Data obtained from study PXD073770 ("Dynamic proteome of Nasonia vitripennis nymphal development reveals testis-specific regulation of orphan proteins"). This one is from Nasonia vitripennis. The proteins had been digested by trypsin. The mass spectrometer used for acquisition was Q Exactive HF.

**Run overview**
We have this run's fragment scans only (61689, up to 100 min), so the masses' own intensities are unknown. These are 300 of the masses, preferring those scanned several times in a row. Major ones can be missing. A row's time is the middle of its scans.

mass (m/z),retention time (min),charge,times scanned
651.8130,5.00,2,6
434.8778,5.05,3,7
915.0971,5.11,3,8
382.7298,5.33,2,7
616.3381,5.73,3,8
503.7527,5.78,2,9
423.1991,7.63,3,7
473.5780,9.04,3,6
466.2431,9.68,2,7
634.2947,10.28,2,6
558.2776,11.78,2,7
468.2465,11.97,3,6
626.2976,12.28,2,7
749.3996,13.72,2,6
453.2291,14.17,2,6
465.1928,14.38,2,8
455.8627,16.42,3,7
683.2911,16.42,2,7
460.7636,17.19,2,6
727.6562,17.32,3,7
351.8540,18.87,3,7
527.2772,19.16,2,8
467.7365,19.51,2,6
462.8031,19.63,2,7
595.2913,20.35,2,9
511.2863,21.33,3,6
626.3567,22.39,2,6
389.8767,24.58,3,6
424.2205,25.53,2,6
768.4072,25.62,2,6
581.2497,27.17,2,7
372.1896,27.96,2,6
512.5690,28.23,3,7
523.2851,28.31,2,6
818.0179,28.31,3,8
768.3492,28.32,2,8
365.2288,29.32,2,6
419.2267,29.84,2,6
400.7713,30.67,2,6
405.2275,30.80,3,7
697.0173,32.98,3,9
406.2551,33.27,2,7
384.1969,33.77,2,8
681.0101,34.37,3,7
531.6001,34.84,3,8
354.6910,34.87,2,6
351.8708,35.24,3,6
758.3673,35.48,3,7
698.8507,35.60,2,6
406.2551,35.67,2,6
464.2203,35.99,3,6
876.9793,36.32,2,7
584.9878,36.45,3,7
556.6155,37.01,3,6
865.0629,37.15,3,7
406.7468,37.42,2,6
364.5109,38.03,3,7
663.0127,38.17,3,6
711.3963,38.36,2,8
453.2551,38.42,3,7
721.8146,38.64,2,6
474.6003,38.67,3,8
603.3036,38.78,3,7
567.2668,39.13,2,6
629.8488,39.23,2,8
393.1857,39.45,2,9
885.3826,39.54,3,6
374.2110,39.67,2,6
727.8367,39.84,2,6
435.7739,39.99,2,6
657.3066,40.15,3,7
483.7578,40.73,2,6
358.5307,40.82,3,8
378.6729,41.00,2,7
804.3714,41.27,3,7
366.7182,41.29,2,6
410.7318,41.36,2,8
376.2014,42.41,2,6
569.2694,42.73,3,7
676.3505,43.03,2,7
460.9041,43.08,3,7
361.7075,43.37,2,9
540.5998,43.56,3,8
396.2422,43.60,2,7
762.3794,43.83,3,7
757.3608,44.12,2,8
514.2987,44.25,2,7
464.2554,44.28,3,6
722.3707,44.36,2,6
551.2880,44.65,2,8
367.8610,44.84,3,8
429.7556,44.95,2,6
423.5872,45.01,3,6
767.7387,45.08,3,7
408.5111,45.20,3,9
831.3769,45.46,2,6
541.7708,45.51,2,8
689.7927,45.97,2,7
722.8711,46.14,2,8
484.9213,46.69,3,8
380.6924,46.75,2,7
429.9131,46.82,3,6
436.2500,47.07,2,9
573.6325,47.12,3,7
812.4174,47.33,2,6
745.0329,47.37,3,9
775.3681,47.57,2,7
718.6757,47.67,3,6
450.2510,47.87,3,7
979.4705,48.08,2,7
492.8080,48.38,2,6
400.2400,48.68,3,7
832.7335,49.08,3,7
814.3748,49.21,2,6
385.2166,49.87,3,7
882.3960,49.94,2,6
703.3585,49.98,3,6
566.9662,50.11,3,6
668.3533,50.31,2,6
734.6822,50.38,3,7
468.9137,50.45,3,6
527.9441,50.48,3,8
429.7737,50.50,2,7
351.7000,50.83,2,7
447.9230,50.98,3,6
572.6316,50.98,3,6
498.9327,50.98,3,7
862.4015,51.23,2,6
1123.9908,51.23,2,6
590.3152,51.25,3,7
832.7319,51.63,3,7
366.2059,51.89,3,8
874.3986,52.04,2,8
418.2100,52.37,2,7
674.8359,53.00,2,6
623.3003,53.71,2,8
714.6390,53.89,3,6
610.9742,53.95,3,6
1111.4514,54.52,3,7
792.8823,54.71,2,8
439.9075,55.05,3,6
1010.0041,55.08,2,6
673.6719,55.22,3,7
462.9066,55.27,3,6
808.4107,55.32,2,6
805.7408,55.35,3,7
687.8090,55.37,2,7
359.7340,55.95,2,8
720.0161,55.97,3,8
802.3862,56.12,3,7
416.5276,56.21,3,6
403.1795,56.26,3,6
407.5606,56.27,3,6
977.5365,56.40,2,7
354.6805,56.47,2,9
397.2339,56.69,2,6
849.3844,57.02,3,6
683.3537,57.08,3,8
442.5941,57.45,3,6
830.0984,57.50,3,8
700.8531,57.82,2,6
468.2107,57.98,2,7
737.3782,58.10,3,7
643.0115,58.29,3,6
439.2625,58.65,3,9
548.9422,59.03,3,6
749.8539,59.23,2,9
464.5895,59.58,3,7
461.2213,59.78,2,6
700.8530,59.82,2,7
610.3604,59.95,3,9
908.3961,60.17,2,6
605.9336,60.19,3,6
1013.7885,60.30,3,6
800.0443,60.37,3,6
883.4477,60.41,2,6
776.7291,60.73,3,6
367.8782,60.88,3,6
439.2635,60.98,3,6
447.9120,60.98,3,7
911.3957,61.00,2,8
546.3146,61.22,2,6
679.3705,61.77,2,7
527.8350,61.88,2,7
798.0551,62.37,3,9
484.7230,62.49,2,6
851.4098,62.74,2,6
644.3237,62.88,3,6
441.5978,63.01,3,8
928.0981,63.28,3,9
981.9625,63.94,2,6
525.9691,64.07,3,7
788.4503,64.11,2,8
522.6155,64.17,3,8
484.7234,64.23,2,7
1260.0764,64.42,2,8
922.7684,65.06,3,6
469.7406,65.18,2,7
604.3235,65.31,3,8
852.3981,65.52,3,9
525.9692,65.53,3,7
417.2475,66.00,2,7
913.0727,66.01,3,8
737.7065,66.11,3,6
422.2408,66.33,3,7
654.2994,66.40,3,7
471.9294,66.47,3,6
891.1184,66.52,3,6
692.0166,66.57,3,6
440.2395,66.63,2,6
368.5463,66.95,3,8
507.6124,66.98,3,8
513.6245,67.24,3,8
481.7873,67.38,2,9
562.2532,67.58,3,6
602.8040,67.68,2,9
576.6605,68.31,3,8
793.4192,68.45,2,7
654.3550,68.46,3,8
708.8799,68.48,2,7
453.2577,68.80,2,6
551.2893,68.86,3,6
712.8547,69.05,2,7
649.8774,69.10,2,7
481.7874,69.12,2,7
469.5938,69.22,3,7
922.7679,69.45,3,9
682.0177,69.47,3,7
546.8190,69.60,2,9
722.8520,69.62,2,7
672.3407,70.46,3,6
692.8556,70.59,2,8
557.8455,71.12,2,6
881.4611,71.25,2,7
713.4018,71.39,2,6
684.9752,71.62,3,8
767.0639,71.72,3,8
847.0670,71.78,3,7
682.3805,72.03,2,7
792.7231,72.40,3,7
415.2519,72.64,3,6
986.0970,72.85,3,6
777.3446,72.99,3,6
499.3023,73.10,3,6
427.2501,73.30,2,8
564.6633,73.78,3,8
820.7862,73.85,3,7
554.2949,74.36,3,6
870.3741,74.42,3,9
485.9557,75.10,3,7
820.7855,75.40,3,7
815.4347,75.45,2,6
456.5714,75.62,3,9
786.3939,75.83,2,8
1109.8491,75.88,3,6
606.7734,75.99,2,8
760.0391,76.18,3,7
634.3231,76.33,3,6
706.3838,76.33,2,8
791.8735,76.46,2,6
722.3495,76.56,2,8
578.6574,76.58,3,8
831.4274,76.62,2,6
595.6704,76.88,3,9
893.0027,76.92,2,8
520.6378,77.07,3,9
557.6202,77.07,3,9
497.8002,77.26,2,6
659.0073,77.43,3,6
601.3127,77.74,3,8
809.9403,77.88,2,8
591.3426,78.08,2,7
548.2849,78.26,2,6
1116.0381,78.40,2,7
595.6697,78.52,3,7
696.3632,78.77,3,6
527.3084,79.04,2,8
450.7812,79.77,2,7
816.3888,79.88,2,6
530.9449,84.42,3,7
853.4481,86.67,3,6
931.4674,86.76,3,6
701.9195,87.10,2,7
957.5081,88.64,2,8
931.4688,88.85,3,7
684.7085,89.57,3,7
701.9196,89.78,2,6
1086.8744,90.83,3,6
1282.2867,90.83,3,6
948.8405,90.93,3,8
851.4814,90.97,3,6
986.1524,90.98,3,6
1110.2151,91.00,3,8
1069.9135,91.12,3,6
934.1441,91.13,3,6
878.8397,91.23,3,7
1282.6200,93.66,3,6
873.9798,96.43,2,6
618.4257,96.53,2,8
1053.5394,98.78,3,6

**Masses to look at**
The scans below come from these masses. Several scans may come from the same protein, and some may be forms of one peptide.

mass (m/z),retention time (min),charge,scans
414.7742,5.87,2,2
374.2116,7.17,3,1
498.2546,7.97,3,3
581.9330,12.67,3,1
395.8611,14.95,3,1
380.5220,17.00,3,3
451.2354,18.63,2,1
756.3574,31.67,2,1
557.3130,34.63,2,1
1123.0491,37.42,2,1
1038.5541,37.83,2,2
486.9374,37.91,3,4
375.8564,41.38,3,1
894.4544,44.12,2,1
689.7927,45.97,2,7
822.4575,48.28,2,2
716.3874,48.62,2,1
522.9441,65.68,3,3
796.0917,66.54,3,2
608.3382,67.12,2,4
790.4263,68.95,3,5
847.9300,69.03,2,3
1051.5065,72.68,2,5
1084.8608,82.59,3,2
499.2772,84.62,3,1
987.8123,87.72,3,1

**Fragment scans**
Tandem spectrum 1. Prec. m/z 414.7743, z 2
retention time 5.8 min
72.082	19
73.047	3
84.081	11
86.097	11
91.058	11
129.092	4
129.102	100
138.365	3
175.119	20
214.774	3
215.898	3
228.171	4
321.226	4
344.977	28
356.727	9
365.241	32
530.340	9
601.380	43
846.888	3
Matches: {"VKANLKR": 0.85}
Protein: Uncharacterized protein (A0A7M7G0T6)
Fragment ions: 72.08 = immonium V | 84.08 = immonium K-NH3 | 86.10 = immonium L/I | 175.12 = y(1) | 228.17 = b(2) | 356.73 = y(6)-NH3++ | 365.24 = y(6)++ | 530.34 = y(4) | 601.38 = y(5)

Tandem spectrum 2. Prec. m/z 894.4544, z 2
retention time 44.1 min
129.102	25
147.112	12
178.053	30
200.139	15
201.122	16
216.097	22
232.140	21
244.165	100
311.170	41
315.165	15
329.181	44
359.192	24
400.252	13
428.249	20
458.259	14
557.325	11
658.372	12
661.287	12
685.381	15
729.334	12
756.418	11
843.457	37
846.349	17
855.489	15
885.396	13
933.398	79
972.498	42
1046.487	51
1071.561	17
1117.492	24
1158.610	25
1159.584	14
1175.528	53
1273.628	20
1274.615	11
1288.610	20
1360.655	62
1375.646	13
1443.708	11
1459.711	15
Matches: {"LSQVSDSVEGQTVVDPK": 0.99}
Protein: Pre-mRNA-processing factor 6 (100120585, A0A7M7LM31)
Fragment ions: 129.10 = y(1)-H2O | 147.11 = y(1) | 201.12 = b(2) | 216.10 = internal-SQ | 244.17 = y(2) | 311.17 = b(3)-H2O | 315.17 = internal-SQV | 329.18 = b(3) | 359.19 = y(3) | 400.25 = a(4) | 428.25 = b(4) | 458.26 = y(4) | 557.33 = y(5) | 658.37 = y(6) | 843.46 = y(8) | 972.50 = y(9) | 1071.56 = y(10) | 1158.61 = y(11) | 1273.63 = y(12) | 1360.66 = y(13) | 1459.71 = y(14)
Further peaks fit a co-eluting peptide: LADNSLEISNANEADGR (2+, m/z 894.92): 232.14 = y(2) | 661.29 = y(6) | 933.40 = y(9) | 1046.49 = y(10) | 1175.53 = y(11) | 1288.61 = y(12) | 1375.65 = y(13)

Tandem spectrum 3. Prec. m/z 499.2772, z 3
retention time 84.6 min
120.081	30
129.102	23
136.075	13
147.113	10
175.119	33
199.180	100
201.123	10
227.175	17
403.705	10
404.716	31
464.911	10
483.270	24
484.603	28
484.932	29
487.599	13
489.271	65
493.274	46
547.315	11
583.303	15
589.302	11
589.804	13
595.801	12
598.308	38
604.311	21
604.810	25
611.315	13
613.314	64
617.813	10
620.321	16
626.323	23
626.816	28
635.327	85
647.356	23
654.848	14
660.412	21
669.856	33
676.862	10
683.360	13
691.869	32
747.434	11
Matches: unidentified

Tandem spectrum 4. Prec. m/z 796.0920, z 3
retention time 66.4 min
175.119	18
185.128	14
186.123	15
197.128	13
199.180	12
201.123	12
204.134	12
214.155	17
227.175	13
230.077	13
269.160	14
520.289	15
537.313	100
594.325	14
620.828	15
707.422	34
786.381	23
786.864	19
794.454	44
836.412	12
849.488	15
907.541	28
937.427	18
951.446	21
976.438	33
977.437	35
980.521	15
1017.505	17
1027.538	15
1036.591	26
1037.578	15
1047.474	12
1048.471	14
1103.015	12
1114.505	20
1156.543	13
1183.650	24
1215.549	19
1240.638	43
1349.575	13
Matches: {"AM[Oxidation]TKDNNLLGKFELSGIPPAPR picked at isotope +1": 0.90}
Protein: Heat shock 70 kDa protein cognate 4 (100114493, A0A7M6UWG2)
Fragment ions: 175.12 = y(1) | 269.16 = y(5)++ | 520.29 = y(5)-NH3 | 537.31 = y(5) | 707.42 = y(7) | 794.45 = y(8) | 907.54 = y(9) | 1017.51 = b(9) | 1036.59 = y(10) | 1183.65 = y(11)

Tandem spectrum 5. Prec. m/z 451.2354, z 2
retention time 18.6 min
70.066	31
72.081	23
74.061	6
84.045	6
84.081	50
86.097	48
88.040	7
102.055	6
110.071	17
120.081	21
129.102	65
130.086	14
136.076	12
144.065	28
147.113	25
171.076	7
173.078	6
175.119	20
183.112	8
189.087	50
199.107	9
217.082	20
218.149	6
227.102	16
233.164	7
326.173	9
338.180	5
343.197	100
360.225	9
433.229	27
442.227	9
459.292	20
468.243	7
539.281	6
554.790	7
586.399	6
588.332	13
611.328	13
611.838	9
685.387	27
Matches: {"DTPEVAAAK": 0.99}
Protein: Uncharacterized protein (100119710, A0A7M7LIY6)
Fragment ions: 70.07 = immonium P | 72.08 = immonium V | 74.06 = immonium T | 84.05 = immonium E-H2O | 84.08 = immonium K-NH3 | 88.04 = a(1) | 102.06 = immonium E | 129.10 = y(1)-H2O | 130.09 = y(1)-NH3 | 147.11 = y(1) | 189.09 = a(2) | 199.11 = internal-TP | 217.08 = b(2) | 218.15 = y(2) | 227.10 = internal-PE | 326.17 = internal-PEV | 343.20 = y(7)++ | 360.23 = y(4) | 442.23 = p-H2O++ | 459.29 = y(5) | 468.24 = internal-PEVAA | 539.28 = internal-PEVAAA | 588.33 = y(6) | 685.39 = y(7)

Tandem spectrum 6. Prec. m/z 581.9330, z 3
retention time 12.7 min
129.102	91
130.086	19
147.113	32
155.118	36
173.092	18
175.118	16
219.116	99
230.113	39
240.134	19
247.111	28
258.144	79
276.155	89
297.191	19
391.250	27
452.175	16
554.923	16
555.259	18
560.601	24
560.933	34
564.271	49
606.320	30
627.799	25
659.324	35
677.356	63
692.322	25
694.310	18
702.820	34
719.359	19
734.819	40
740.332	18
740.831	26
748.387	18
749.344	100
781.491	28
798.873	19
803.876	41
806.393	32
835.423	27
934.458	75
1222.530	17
Matches: {"M[Oxidation]VNEAEKYRSEDEK": 0.90}
Protein: Heat shock 70 kDa protein cognate 4 (100114493, A0A7M6UWG2)
Fragment ions: 129.10 = y(1)-H2O | 130.09 = y(1)-NH3 | 147.11 = y(1) | 219.12 = a(2) | 247.11 = b(2) | 258.14 = y(2)-H2O | 276.16 = y(2) | 560.60 = p-CH4SO+++ | 560.93 = p-CH4SO+++ M+1 | 627.80 = y(10)++ | 692.32 = y(11)++ | 734.82 = b(12)++ | 740.33 = y(12)-H2O++ | 740.83 = y(12)-NH3++ | 749.34 = y(12)++ | 798.87 = y(13)++

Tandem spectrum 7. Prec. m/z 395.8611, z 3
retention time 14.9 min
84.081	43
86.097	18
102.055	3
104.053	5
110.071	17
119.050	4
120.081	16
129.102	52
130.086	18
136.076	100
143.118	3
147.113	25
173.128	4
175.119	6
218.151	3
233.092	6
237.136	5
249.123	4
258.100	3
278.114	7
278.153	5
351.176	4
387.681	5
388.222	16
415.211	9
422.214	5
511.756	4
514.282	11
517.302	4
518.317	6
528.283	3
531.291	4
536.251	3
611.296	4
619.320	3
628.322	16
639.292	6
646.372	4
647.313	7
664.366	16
Matches: {"YKDNHYFAK": 0.99}
Protein: Death domain-containing protein (A0A7M7HAC6)
Fragment ions: 84.08 = immonium K-NH3 | 110.07 = immonium H | 120.08 = immonium F | 129.10 = y(1)-H2O | 130.09 = y(1)-NH3 | 136.08 = immonium Y | 147.11 = y(1) | 218.15 = y(2) | 511.76 = y(8)++ | 528.28 = y(4)

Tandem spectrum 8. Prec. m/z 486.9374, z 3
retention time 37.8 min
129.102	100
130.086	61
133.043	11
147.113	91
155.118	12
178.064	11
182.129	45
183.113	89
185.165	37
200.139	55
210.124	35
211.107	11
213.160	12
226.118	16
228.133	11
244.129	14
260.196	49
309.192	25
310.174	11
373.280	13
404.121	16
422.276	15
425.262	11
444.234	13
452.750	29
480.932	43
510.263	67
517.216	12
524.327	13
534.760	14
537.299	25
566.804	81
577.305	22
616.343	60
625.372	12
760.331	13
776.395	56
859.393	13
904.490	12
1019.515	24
Matches: {"QVVLDKC[Carbamidomethyl]NEIIK": 0.99}
Protein: Heat shock 70 kDa protein cognate 4 (100114493, A0A7M6UWG2)
Fragment ions: 129.10 = y(1)-H2O | 130.09 = y(1)-NH3 | 133.04 = immonium C(cam) | 147.11 = y(1) | 185.17 = internal-VL-CO | 200.14 = a(2) | 210.12 = b(2)-H2O | 211.11 = b(2)-NH3 | 213.16 = internal-VL | 228.13 = b(2) | 244.13 = internal-DK | 260.20 = y(2) | 309.19 = b(3)-H2O | 310.17 = b(3)-NH3 | 373.28 = y(3) | 404.12 = internal-C[Carbamidomethyl]NE | 422.28 = b(4)-H2O | 444.23 = y(7)-NH3++ | 452.75 = y(7)++ | 480.93 = p-H2O+++ | 510.26 = y(8)++ | 534.76 = b(9)-H2O++ | 537.30 = b(5)-H2O | 566.80 = y(9)++ | 616.34 = y(10)++ | 776.40 = y(6) | 904.49 = y(7) | 1019.52 = y(8)

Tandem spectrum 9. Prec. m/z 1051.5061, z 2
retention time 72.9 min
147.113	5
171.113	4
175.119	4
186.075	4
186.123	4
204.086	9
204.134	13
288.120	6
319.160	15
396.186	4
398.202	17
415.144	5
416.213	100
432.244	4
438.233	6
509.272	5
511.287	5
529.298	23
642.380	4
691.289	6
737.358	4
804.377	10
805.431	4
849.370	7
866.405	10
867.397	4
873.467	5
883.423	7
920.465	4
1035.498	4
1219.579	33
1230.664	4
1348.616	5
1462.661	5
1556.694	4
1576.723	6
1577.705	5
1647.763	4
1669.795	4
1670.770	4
Matches: not identified

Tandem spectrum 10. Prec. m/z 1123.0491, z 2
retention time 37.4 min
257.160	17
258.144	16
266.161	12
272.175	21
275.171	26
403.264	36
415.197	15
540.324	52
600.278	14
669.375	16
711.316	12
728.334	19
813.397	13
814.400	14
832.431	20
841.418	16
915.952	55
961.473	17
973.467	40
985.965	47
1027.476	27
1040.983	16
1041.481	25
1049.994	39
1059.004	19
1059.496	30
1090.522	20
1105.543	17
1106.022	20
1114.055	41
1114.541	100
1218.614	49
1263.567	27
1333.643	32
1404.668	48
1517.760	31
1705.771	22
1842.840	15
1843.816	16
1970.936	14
Matches: {"WLDANQLADKEEYEHKQK": 0.99}
Protein: Heat shock 70 kDa protein cognate 4 (100114493, A0A7M6UWG2)
Fragment ions: 257.16 = y(2)-H2O | 258.14 = y(2)-NH3 | 266.16 = internal-HK | 272.18 = a(2) | 275.17 = y(2) | 403.26 = y(3) | 415.20 = b(3) | 540.32 = y(4) | 600.28 = b(5) | 669.38 = y(5) | 711.32 = b(6)-NH3 | 728.33 = b(6) | 814.40 = y(13)-H2O++ | 832.43 = y(6) | 841.42 = b(7) | 915.95 = y(15)++ | 961.47 = y(7) | 973.47 = y(16)++ | 985.97 = b(16)++ | 1027.48 = b(9) | 1040.98 = b(17)-H2O++ | 1041.48 = b(17)-NH3++ | 1049.99 = b(17)++ | 1090.52 = y(8) | 1114.06 = p-H2O++ | 1114.54 = p-NH3++ | 1218.61 = y(9) | 1333.64 = y(10) | 1404.67 = y(11) | 1517.76 = y(12) | 1705.77 = b(14) | 1842.84 = b(15) | 1970.94 = b(16)

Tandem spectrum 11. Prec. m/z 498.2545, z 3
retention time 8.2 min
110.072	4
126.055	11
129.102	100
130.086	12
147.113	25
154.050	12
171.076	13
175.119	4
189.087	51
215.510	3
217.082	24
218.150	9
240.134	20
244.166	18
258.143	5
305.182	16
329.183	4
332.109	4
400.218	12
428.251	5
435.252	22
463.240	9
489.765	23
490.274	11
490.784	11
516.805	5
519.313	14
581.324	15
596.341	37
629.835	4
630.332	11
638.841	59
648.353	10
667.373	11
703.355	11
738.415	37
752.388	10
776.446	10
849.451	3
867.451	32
Matches: {"SEDEKQKETISAK": 0.99}
Protein: Heat shock 70 kDa protein cognate 4 (100114493, A0A7M6UWG2)
Fragment ions: 129.10 = y(1)-H2O | 130.09 = y(1)-NH3 | 147.11 = y(1) | 189.09 = a(2) | 217.08 = b(2) | 218.15 = y(2) | 240.13 = internal-EK-H2O | 258.14 = internal-EK | 305.18 = y(3) | 332.11 = b(3) | 516.81 = y(9)++ | 519.31 = y(5) | 581.32 = y(10)++ | 629.84 = y(11)-H2O++ | 630.33 = y(11)-NH3++ | 638.84 = y(11)++ | 648.35 = y(6) | 703.36 = y(12)++ | 776.45 = y(7)

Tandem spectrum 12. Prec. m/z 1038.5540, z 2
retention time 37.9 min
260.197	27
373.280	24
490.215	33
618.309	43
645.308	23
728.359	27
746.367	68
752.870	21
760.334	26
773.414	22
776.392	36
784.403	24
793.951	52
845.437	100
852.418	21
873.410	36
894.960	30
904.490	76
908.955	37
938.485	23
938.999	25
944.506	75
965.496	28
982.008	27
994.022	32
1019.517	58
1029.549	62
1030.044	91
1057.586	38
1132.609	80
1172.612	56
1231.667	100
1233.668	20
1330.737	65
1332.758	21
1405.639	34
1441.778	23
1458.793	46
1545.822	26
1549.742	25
Relative to scan 8, this peptide measures about 617.30 Da heavier. Shared peaks include that scan's y(2), y(3), y(6), y(7) and y(8). Shifted by that mass: that scan's b(2) to 845.44 (b(8) here).
Matches: {"ISSSDKQVVLDKC[Carbamidomethyl]NEIIK": 0.99}
Protein: Heat shock 70 kDa protein cognate 4 (100114493, A0A7M6UWG2)
Fragment ions: 260.20 = y(2) | 373.28 = y(3) | 490.22 = b(5) | 618.31 = b(6) | 728.36 = b(7)-H2O | 746.37 = b(7) | 776.39 = y(6) | 793.95 = y(13)++ | 845.44 = b(8) | 852.42 = b(15)++ | 904.49 = y(7) | 908.96 = b(16)++ | 938.49 = y(16)++ | 944.51 = b(9) | 965.50 = b(17)++ | 982.01 = y(17)++ | 1019.52 = y(8) | 1029.55 = p-H2O++ | 1030.04 = p-NH3++ | 1057.59 = b(10) | 1132.61 = y(9) | 1172.61 = b(11) | 1231.67 = y(10) | 1330.74 = y(11) | 1441.78 = y(12)-NH3 | 1458.79 = y(12)

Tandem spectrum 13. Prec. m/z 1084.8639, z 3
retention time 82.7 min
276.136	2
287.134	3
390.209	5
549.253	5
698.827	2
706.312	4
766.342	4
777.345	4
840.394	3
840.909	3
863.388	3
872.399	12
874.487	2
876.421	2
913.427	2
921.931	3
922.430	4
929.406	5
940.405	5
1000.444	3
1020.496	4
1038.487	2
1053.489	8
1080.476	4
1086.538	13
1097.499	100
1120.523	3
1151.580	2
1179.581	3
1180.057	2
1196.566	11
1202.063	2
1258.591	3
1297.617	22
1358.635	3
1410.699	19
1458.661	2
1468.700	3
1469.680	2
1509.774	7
Matches: {"M[Oxidation]KETAEAYLGM[Oxidation]TVTNAVITVPAYFNDSQR": 0.90}
Protein: Heat shock 70 kDa protein cognate 4 (100114493, A0A7M6UWG2)
Fragment ions: 276.14 = b(2) | 287.13 = internal-TNA | 390.21 = y(3) | 549.25 = y(9)++ | 706.31 = b(6) | 766.34 = y(6) | 777.35 = b(7) | 863.39 = b(16)-H2O++ | 872.40 = b(16)++ | 913.43 = b(17)-NH3++ | 921.93 = b(17)++ | 922.43 = b(17)++ M+1 | 929.41 = y(7) | 940.41 = b(8) | 1000.44 = y(8) | 1020.50 = b(19)-NH3++ | 1053.49 = b(9) | 1080.48 = y(9)-NH3 | 1097.50 = y(9) | 1196.57 = y(10) | 1297.62 = y(11) | 1410.70 = y(12) | 1509.77 = y(13)

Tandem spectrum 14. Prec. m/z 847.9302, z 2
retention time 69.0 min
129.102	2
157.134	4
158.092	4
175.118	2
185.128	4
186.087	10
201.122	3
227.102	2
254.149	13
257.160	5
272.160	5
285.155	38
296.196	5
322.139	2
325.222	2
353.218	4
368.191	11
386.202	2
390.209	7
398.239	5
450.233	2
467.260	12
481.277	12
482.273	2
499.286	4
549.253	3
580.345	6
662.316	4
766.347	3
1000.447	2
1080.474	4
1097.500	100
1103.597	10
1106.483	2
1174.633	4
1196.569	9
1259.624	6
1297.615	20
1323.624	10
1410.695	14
Relative to scan 13, the neutral mass is about 1557.72 Da lighter. Recurring here: that scan's y(3), y(6), y(8), y(9), y(9)++, y(10), y(11) and y(12).
Matches: {"NAVITVPAYFNDSQR": 0.99}
Protein: Heat shock 70 kDa protein cognate 4 (100114493, A0A7M6UWG2)
Fragment ions: 158.09 = a(2) | 175.12 = y(1) | 186.09 = b(2) | 201.12 = internal-TV | 257.16 = a(3) | 285.16 = b(3) | 390.21 = y(3) | 398.24 = b(4) | 481.28 = b(5)-H2O | 499.29 = b(5) | 549.25 = y(9)++ | 580.35 = b(6)-H2O | 766.35 = y(6) | 1000.45 = y(8) | 1080.47 = y(9)-NH3 | 1097.50 = y(9) | 1196.57 = y(10) | 1297.62 = y(11) | 1410.70 = y(12)

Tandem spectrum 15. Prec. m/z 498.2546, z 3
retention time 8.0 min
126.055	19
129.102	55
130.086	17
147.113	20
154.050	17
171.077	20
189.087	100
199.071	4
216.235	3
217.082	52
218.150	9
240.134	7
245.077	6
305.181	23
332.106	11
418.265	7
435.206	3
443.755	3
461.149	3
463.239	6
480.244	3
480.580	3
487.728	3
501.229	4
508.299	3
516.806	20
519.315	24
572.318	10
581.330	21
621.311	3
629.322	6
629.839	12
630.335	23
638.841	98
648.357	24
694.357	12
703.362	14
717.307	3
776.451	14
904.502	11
The same precursor as scan 11 and at about the same time. The peaks in common include scan 11's y(3), y(5), y(6), y(7), y(9)++, y(10)++, y(11)++ and y(12)++.
Matches: {"SEDEKQKETISAK": 0.99}
Protein: Heat shock 70 kDa protein cognate 4 (100114493, A0A7M6UWG2)
Fragment ions: 129.10 = y(1)-H2O | 130.09 = y(1)-NH3 | 147.11 = y(1) | 189.09 = a(2) | 199.07 = b(2)-H2O | 217.08 = b(2) | 218.15 = y(2) | 245.08 = internal-ED | 305.18 = y(3) | 332.11 = b(3) | 418.27 = y(4) | 443.76 = y(8)-H2O++ | 461.15 = b(4) | 487.73 = b(8)++ | 501.23 = internal-DEKQ | 508.30 = y(9)-NH3++ | 516.81 = y(9)++ | 519.32 = y(5) | 572.32 = y(10)-H2O++ | 581.33 = y(10)++ | 629.84 = y(11)-H2O++ | 638.84 = y(11)++ | 648.36 = y(6) | 694.36 = y(12)-H2O++ | 703.36 = y(12)++ | 717.31 = b(6) | 776.45 = y(7) | 904.50 = y(8)

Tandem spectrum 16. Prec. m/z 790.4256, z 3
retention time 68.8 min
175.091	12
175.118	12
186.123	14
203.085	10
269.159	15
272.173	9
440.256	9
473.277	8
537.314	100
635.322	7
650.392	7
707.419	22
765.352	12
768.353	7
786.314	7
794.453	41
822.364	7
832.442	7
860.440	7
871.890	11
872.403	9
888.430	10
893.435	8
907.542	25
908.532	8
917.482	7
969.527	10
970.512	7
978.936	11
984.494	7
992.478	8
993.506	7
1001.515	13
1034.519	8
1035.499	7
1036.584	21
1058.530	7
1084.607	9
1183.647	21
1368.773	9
Matches: {"AMTKDNNLLGKFELSGIPPAPR": 0.99}
Protein: Heat shock 70 kDa protein cognate 4 (100114493, A0A7M6UWG2)
Fragment ions: 175.09 = a(2) | 175.12 = y(1) | 186.12 = internal-GK | 203.09 = b(2) | 269.16 = y(5)++ | 272.17 = y(2) | 440.26 = y(4) | 537.31 = y(5) | 650.39 = y(6) | 707.42 = y(7) | 794.45 = y(8) | 860.44 = b(16)++ | 888.43 = b(8) | 907.54 = y(9) | 969.53 = y(18)++ | 984.49 = b(9)-NH3 | 1001.52 = b(9) | 1036.58 = y(10) | 1058.53 = b(10) | 1183.65 = y(11) | 1368.77 = y(13)

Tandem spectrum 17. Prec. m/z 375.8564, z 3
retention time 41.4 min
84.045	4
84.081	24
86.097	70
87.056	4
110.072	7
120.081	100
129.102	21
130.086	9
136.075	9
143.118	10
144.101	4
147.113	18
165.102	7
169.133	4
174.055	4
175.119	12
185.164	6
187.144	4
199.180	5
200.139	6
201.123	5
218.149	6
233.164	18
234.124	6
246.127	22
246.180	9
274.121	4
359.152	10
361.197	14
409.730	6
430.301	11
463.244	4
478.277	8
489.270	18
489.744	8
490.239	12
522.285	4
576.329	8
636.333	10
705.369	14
Matches: {"FC[Carbamidomethyl]IELC[Carbamidomethyl]RK": 0.99}
Protein: Death domain-containing protein (A0A7M7HAC6)
Fragment ions: 84.05 = immonium E-H2O | 84.08 = immonium K-NH3 | 86.10 = immonium L/I | 120.08 = immonium F | 129.10 = y(1)-H2O | 130.09 = y(1)-NH3 | 147.11 = y(1) | 246.13 = internal-C[Carbamidomethyl]I-CO | 274.12 = internal-C[Carbamidomethyl]I | 409.73 = y(6)++ | 463.24 = y(3) | 489.74 = y(7)++ | 576.33 = y(4) | 705.37 = y(5)

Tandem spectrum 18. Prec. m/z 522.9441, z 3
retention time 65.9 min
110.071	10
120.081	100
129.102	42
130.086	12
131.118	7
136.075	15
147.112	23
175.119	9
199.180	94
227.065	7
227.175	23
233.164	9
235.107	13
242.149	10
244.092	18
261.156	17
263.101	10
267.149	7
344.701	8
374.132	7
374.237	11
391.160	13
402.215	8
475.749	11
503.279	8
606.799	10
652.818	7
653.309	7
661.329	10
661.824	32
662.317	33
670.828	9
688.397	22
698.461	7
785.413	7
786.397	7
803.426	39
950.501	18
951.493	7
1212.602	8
Matches: {"LLQDFFN[Deamidated]GKELNK": 0.99}
Protein: Heat shock 70 kDa protein cognate 4 (100114493, A0A7M6UWG2)
Fragment ions: 120.08 = immonium F | 129.10 = y(1)-H2O | 130.09 = y(1)-NH3 | 147.11 = y(1) | 199.18 = a(2) | 227.18 = b(2) | 235.11 = internal-DF-CO | 242.15 = internal-LQ | 244.09 = internal-QD | 261.16 = y(2) | 263.10 = internal-DF | 344.70 = y(6)++ | 374.24 = y(3) | 391.16 = internal-QDF | 402.22 = y(7)++ | 475.75 = y(8)++ | 503.28 = y(4) | 606.80 = y(10)++ | 661.82 = y(11)-H2O++ | 662.32 = y(11)-NH3++ | 670.83 = y(11)++ | 688.40 = y(6) | 785.41 = y(7)-H2O | 786.40 = y(7)-NH3 | 803.43 = y(7) | 950.50 = y(8) | 1212.60 = y(10)

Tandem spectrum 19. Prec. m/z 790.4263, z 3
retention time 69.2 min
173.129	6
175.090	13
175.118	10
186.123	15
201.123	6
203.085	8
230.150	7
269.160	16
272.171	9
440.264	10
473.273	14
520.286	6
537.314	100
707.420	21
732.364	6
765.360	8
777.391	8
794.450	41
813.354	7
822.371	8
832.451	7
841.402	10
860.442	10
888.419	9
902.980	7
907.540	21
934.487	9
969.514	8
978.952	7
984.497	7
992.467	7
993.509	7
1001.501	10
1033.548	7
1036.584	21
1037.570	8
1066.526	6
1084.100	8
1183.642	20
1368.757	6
Same precursor as scan 16 and at about the same time. Shared peaks include that scan's y(5)++, y(7), y(8), y(9), y(10), y(11), y(13) and y(18)++.
Matches: {"AMTKDNNLLGKFELSGIPPAPR": 0.99}
Protein: Heat shock 70 kDa protein cognate 4 (100114493, A0A7M6UWG2)
Fragment ions: 173.13 = internal-LS-CO | 175.09 = a(2) | 175.12 = y(1) | 186.12 = internal-GK | 201.12 = internal-LS | 203.09 = b(2) | 230.15 = internal-TK | 269.16 = y(5)++ | 272.17 = y(2) | 440.26 = y(4) | 520.29 = y(5)-NH3 | 537.31 = y(5) | 707.42 = y(7) | 794.45 = y(8) | 860.44 = b(16)++ | 888.42 = b(8) | 907.54 = y(9) | 969.51 = y(18)++ | 984.50 = b(9)-NH3 | 1001.50 = b(9) | 1036.58 = y(10) | 1084.10 = y(20)++ | 1183.64 = y(11) | 1368.76 = y(13)

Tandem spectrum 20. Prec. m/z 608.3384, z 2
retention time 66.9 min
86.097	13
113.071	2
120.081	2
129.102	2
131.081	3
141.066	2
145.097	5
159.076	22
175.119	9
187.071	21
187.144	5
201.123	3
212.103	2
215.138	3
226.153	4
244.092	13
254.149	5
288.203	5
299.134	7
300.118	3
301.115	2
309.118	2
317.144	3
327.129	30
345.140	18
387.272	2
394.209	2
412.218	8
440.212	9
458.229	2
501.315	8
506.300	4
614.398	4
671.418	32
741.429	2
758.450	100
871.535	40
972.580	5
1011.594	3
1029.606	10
Matches: {"DAGTISGLNVLR": 0.99}
Protein: Heat shock 70 kDa protein cognate 4 (100114493, A0A7M6UWG2)
Fragment ions: 86.10 = immonium L/I | 159.08 = a(2) | 175.12 = y(1) | 187.07 = b(2) | 187.14 = internal-TI-CO | 201.12 = internal-IS | 215.14 = internal-TI | 244.09 = b(3) | 288.20 = y(2) | 317.14 = a(4) | 327.13 = b(4)-H2O | 345.14 = b(4) | 387.27 = y(3) | 440.21 = b(5)-H2O | 458.23 = b(5) | 501.32 = y(4) | 506.30 = y(10)-H2O++ | 614.40 = y(5) | 671.42 = y(6) | 741.43 = y(7)-NH3 | 758.45 = y(7) | 871.54 = y(8) | 972.58 = y(9) | 1011.59 = y(10)-H2O | 1029.61 = y(10)

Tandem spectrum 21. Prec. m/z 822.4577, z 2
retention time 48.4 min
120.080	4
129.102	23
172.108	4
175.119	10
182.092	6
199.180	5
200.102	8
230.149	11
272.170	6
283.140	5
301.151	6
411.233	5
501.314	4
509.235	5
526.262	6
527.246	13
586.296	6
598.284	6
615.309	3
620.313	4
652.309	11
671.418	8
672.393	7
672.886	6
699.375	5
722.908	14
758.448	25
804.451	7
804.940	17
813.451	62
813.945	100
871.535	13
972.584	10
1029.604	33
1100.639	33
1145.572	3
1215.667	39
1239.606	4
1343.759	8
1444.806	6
Relative to scan 20, the neutral mass is about 428.24 Da heavier. Shared peaks include scan 20's y(1), y(4), y(6), y(7), y(8), y(9) and y(10). Moved by the same mass: scan 20's b(2) to 615.31 (b(6) here).
Matches: {"QATKDAGTISGLNVLR": 0.99}
Protein: Heat shock 70 kDa protein cognate 4 (100114493, A0A7M6UWG2)
Fragment ions: 172.11 = a(2) | 175.12 = y(1) | 182.09 = b(2)-H2O | 200.10 = b(2) | 230.15 = internal-TK | 283.14 = b(3)-H2O | 301.15 = b(3) | 411.23 = b(4)-H2O | 501.31 = y(4) | 526.26 = b(5)-H2O | 527.25 = b(5)-NH3 | 598.28 = b(6)-NH3 | 615.31 = b(6) | 620.31 = b(13)-H2O++ | 671.42 = y(6) | 722.91 = y(14)++ | 758.45 = y(7) | 813.45 = p-H2O++ | 813.95 = p-NH3++ | 871.54 = y(8) | 972.58 = y(9) | 1029.60 = y(10) | 1100.64 = y(11) | 1215.67 = y(12) | 1343.76 = y(13) | 1444.81 = y(14)

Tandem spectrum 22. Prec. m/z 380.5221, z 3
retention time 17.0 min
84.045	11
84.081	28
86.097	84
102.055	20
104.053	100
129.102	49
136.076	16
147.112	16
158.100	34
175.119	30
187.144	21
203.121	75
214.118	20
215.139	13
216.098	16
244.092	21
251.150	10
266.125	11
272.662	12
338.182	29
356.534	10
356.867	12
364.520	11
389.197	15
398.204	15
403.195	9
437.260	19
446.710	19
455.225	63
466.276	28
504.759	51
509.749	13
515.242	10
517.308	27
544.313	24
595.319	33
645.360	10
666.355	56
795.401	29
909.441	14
Matches: {"MVNEAEKYR": 0.99}
Protein: Heat shock 70 kDa protein cognate 4 (100114493, A0A7M6UWG2)
Fragment ions: 84.05 = immonium E-H2O | 84.08 = immonium K-NH3 | 102.06 = immonium E | 104.05 = immonium M | 136.08 = immonium Y | 175.12 = y(1) | 203.12 = a(2) | 214.12 = internal-VN | 216.10 = internal-NE-CO | 244.09 = internal-NE | 338.18 = y(2) | 389.20 = y(6)-H2O++ | 398.20 = y(6)++ | 446.71 = y(7)-NH3++ | 455.23 = y(7)++ | 466.28 = y(3) | 504.76 = y(8)++ | 595.32 = y(4) | 666.36 = y(5) | 795.40 = y(6) | 909.44 = y(7)

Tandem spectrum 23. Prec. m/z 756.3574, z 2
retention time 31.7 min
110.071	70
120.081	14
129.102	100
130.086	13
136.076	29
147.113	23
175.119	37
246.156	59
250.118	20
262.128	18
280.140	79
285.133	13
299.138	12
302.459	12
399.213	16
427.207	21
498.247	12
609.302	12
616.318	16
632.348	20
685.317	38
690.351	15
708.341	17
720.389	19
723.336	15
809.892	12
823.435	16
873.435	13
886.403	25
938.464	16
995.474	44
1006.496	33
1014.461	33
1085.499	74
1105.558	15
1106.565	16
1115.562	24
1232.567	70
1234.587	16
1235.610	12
Matches: {"AAHFAQYNYEAAR": 0.99}
Protein: Uncharacterized protein (100119710, A0A7M7LIY6)
Fragment ions: 110.07 = immonium H | 120.08 = immonium F | 136.08 = immonium Y | 175.12 = y(1) | 246.16 = y(2) | 262.13 = b(3)-H2O | 280.14 = b(3) | 285.13 = internal-HF | 399.21 = a(4) | 427.21 = b(4) | 498.25 = b(5) | 609.30 = y(5) | 685.32 = y(11)++ | 723.34 = y(6) | 886.40 = y(7) | 1014.46 = y(8) | 1085.50 = y(9) | 1232.57 = y(10)

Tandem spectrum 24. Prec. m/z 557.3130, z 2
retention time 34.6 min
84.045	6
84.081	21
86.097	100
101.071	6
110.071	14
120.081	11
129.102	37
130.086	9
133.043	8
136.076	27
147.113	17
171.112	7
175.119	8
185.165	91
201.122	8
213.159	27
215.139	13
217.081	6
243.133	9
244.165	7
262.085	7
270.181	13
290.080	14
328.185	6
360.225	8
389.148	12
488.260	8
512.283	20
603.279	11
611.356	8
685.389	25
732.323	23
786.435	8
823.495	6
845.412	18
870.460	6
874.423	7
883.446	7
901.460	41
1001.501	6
Compared with scan 5, this peptide measures about 212.16 Da heavier. The peaks in common include that scan's y(1), y(4) and y(7).
Matches: {"VIDTPEVAAAK": 0.99}
Protein: Uncharacterized protein (100119710, A0A7M7LIY6)
Fragment ions: 84.05 = immonium E-H2O | 84.08 = immonium K-NH3 | 86.10 = immonium L/I | 129.10 = y(1)-H2O | 130.09 = y(1)-NH3 | 147.11 = y(1) | 185.17 = a(2) | 201.12 = y(2)-NH3 | 213.16 = b(2) | 217.08 = internal-DT | 328.19 = b(3) | 360.23 = y(4) | 685.39 = y(7) | 786.44 = y(8) | 883.45 = y(9)-H2O | 901.46 = y(9)
Further peaks fit a co-eluting peptide: LGVIEDAQNR (2+, m/z 557.80): 171.11 = b(2) | 175.12 = y(1) | 270.18 = b(3) | 488.26 = y(4) | 603.28 = y(5) | 732.32 = y(6) | 845.41 = y(7) | 1001.50 = y(9)

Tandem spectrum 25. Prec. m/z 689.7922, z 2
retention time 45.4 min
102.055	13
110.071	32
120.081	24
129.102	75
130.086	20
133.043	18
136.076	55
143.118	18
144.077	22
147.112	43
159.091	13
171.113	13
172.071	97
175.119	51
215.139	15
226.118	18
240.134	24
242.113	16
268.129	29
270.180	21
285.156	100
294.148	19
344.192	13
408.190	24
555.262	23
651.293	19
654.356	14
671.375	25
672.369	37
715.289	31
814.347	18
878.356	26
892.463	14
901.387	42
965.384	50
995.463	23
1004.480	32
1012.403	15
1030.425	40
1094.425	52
Matches: {"NGLESYC[Carbamidomethyl]FNM[Oxidation]K": 0.99}
Protein: Heat shock 70 kDa protein cognate 4 (100114493, A0A7M6UWG2)
Fragment ions: 102.06 = immonium E | 120.08 = immonium F | 129.10 = y(1)-H2O | 130.09 = y(1)-NH3 | 133.04 = immonium C(cam) | 136.08 = immonium Y | 143.12 = internal-GL-CO | 144.08 = a(2) | 147.11 = y(1) | 171.11 = internal-GL | 172.07 = b(2) | 268.13 = b(3)-NH3 | 285.16 = b(3) | 294.15 = y(2) | 344.19 = y(3)-CH4SO | 408.19 = y(3) | 555.26 = y(4) | 651.29 = y(5)-CH4SO | 715.29 = y(5) | 878.36 = y(6) | 901.39 = y(7)-CH4SO | 965.38 = y(7) | 1030.43 = y(8)-CH4SO | 1094.43 = y(8)

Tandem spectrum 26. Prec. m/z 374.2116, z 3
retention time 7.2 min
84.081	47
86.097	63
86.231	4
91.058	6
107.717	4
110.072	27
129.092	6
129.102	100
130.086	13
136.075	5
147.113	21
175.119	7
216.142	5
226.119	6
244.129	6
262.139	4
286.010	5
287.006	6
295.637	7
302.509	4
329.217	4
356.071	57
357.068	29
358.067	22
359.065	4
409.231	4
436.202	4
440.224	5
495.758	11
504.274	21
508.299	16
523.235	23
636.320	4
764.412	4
Matches: {"IKDKISSSDK": 0.99}
Protein: Heat shock 70 kDa protein cognate 4 (100114493, A0A7M6UWG2)
Fragment ions: 84.08 = immonium K-NH3 | 86.10 = immonium L/I | 129.10 = y(1)-H2O | 130.09 = y(1)-NH3 | 147.11 = y(1) | 244.13 = y(2)-H2O | 262.14 = y(2) | 329.22 = a(3) | 436.20 = y(4) | 440.22 = y(8)++ | 495.76 = y(9)-NH3++ | 504.27 = y(9)++ | 523.24 = y(5) | 636.32 = y(6) | 764.41 = y(7)

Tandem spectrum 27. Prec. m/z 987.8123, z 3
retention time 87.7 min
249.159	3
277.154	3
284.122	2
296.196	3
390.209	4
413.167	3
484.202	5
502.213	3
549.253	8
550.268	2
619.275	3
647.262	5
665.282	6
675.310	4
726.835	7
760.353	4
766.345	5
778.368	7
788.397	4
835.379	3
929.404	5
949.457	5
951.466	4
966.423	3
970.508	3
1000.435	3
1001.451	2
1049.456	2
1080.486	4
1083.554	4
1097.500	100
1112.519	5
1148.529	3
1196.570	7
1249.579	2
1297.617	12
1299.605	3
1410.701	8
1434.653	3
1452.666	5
Compared with scan 14, this peptide measures about 1266.57 Da heavier. The peaks in common include that scan's y(3), y(6), y(9), y(9)++, y(10), y(11) and y(12). Shifted by that mass: that scan's b(2) to 1452.67 (b(14) here).
Matches: {"ETAEAYLGMTVTNAVITVPAYFNDSQR": 0.99}
Protein: Heat shock 70 kDa protein cognate 4 (100114493, A0A7M6UWG2)
Fragment ions: 249.16 = internal-YL-CO | 277.15 = internal-YL | 284.12 = b(3)-H2O | 390.21 = y(3) | 413.17 = b(4)-H2O | 484.20 = b(5)-H2O | 502.21 = b(5) | 549.25 = y(9)++ | 619.28 = y(5) | 647.26 = b(6)-H2O | 665.28 = b(6) | 760.35 = b(7)-H2O | 766.35 = y(6) | 778.37 = b(7) | 835.38 = b(8) | 929.40 = y(7) | 966.42 = b(9) | 1049.46 = b(10)-H2O | 1097.50 = y(9) | 1148.53 = b(11)-H2O | 1196.57 = y(10) | 1249.58 = b(12)-H2O | 1297.62 = y(11) | 1410.70 = y(12) | 1434.65 = b(14)-H2O | 1452.67 = b(14)

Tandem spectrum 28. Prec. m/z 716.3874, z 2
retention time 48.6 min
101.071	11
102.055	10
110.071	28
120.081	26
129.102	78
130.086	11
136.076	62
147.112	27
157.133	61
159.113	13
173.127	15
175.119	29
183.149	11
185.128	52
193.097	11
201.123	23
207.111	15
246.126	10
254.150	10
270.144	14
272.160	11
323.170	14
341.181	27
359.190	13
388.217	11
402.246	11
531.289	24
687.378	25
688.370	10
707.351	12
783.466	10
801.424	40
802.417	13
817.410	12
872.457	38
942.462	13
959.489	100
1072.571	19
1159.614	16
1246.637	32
Matches: {"AISSLSANGVEINR picked at isotope +1": 0.99}
Protein: Pre-mRNA-processing factor 6 (100120585, A0A7M7LM31)
Fragment ions: 102.06 = immonium E | 157.13 = a(2) | 173.13 = internal-IS-CO | 175.12 = y(1) | 185.13 = b(2) | 201.12 = internal-IS | 254.15 = b(3)-H2O | 272.16 = b(3) | 341.18 = b(4)-H2O | 359.19 = b(4) | 402.25 = y(3) | 531.29 = y(4) | 687.38 = y(6) | 872.46 = y(8) | 942.46 = y(9)-NH3 | 959.49 = y(9) | 1072.57 = y(10) | 1159.61 = y(11) | 1246.64 = y(12)

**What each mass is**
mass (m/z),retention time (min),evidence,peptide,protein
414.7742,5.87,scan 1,VKANLKR,Uncharacterized protein (A0A7M7G0T6)
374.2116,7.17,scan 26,IKDKISSSDK,Heat shock 70 kDa protein cognate 4 (A0A7M6UWG2)
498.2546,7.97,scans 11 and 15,SEDEKQKETISAK,Heat shock 70 kDa protein cognate 4 (A0A7M6UWG2)
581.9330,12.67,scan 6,M[Oxidation]VNEAEKYRSEDEK,Heat shock 70 kDa protein cognate 4 (A0A7M6UWG2)
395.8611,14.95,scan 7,YKDNHYFAK,Death domain-containing protein (A0A7M7HAC6)
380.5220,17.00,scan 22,MVNEAEKYR,Heat shock 70 kDa protein cognate 4 (A0A7M6UWG2)
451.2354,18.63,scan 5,DTPEVAAAK,Uncharacterized protein (A0A7M7LIY6)
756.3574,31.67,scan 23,AAHFAQYNYEAAR,Uncharacterized protein (A0A7M7LIY6)
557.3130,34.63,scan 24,VIDTPEVAAAK,Uncharacterized protein (A0A7M7LIY6)
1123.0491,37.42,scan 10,WLDANQLADKEEYEHKQK,Heat shock 70 kDa protein cognate 4 (A0A7M6UWG2)
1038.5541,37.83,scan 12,ISSSDKQVVLDKC[Carbamidomethyl]NEIIK,Heat shock 70 kDa protein cognate 4 (A0A7M6UWG2)
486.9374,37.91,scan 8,QVVLDKC[Carbamidomethyl]NEIIK,Heat shock 70 kDa protein cognate 4 (A0A7M6UWG2)
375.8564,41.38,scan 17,FC[Carbamidomethyl]IELC[Carbamidomethyl]RK,Death domain-containing protein (A0A7M7HAC6)
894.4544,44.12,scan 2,LSQVSDSVEGQTVVDPK,Pre-mRNA-processing factor 6 (A0A7M7LM31)
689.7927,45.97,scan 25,NGLESYC[Carbamidomethyl]FNM[Oxidation]K,Heat shock 70 kDa protein cognate 4 (A0A7M6UWG2)
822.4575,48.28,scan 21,QATKDAGTISGLNVLR,Heat shock 70 kDa protein cognate 4 (A0A7M6UWG2)
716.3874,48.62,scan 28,AISSLSANGVEINR picked at isotope +1,Pre-mRNA-processing factor 6 (A0A7M7LM31)
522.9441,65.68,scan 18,LLQDFFN[Deamidated]GKELNK,Heat shock 70 kDa protein cognate 4 (A0A7M6UWG2)
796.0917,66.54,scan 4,AM[Oxidation]TKDNNLLGKFELSGIPPAPR picked at isotope +1,Heat shock 70 kDa protein cognate 4 (A0A7M6UWG2)
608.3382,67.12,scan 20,DAGTISGLNVLR,Heat shock 70 kDa protein cognate 4 (A0A7M6UWG2)
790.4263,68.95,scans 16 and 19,AMTKDNNLLGKFELSGIPPAPR,Heat shock 70 kDa protein cognate 4 (A0A7M6UWG2)
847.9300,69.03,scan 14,NAVITVPAYFNDSQR,Heat shock 70 kDa protein cognate 4 (A0A7M6UWG2)
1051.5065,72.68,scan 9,unassigned,-
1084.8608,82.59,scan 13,M[Oxidation]KETAEAYLGM[Oxidation]TVTNAVITVPAYFNDSQR,Heat shock 70 kDa protein cognate 4 (A0A7M6UWG2)
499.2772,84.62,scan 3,unassigned,-
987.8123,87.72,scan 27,ETAEAYLGMTVTNAVITVPAYFNDSQR,Heat shock 70 kDa protein cognate 4 (A0A7M6UWG2)

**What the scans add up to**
- Scans 2 and 28: 2 peptides of Pre-mRNA-processing factor 6 (100120585, A0A7M7LM31). These scans cover residues 244-260 and 479-492 of its 932 residues.
- Scans 4, 6, 8, 10, 11, 12, 13, 14, 15, 16, 18, 19, 20, 21, 22, 25, 26 and 27: 15 peptides of Heat shock 70 kDa protein cognate 4 (100114493, A0A7M6UWG2). These scans cover residues 127-171, 349-361, 448-469, 518-550 and 558-597 of its 655 residues.
- Scans 5, 23 and 24: 3 peptides of Uncharacterized protein (100119710, A0A7M7LIY6). These scans cover residues 25-46 and 84-94 of its 154 residues.
- Scans 7 and 17: 2 peptides of Death domain-containing protein (A0A7M7HAC6). These scans cover residues 74-81 and 278-286 of its 661 residues.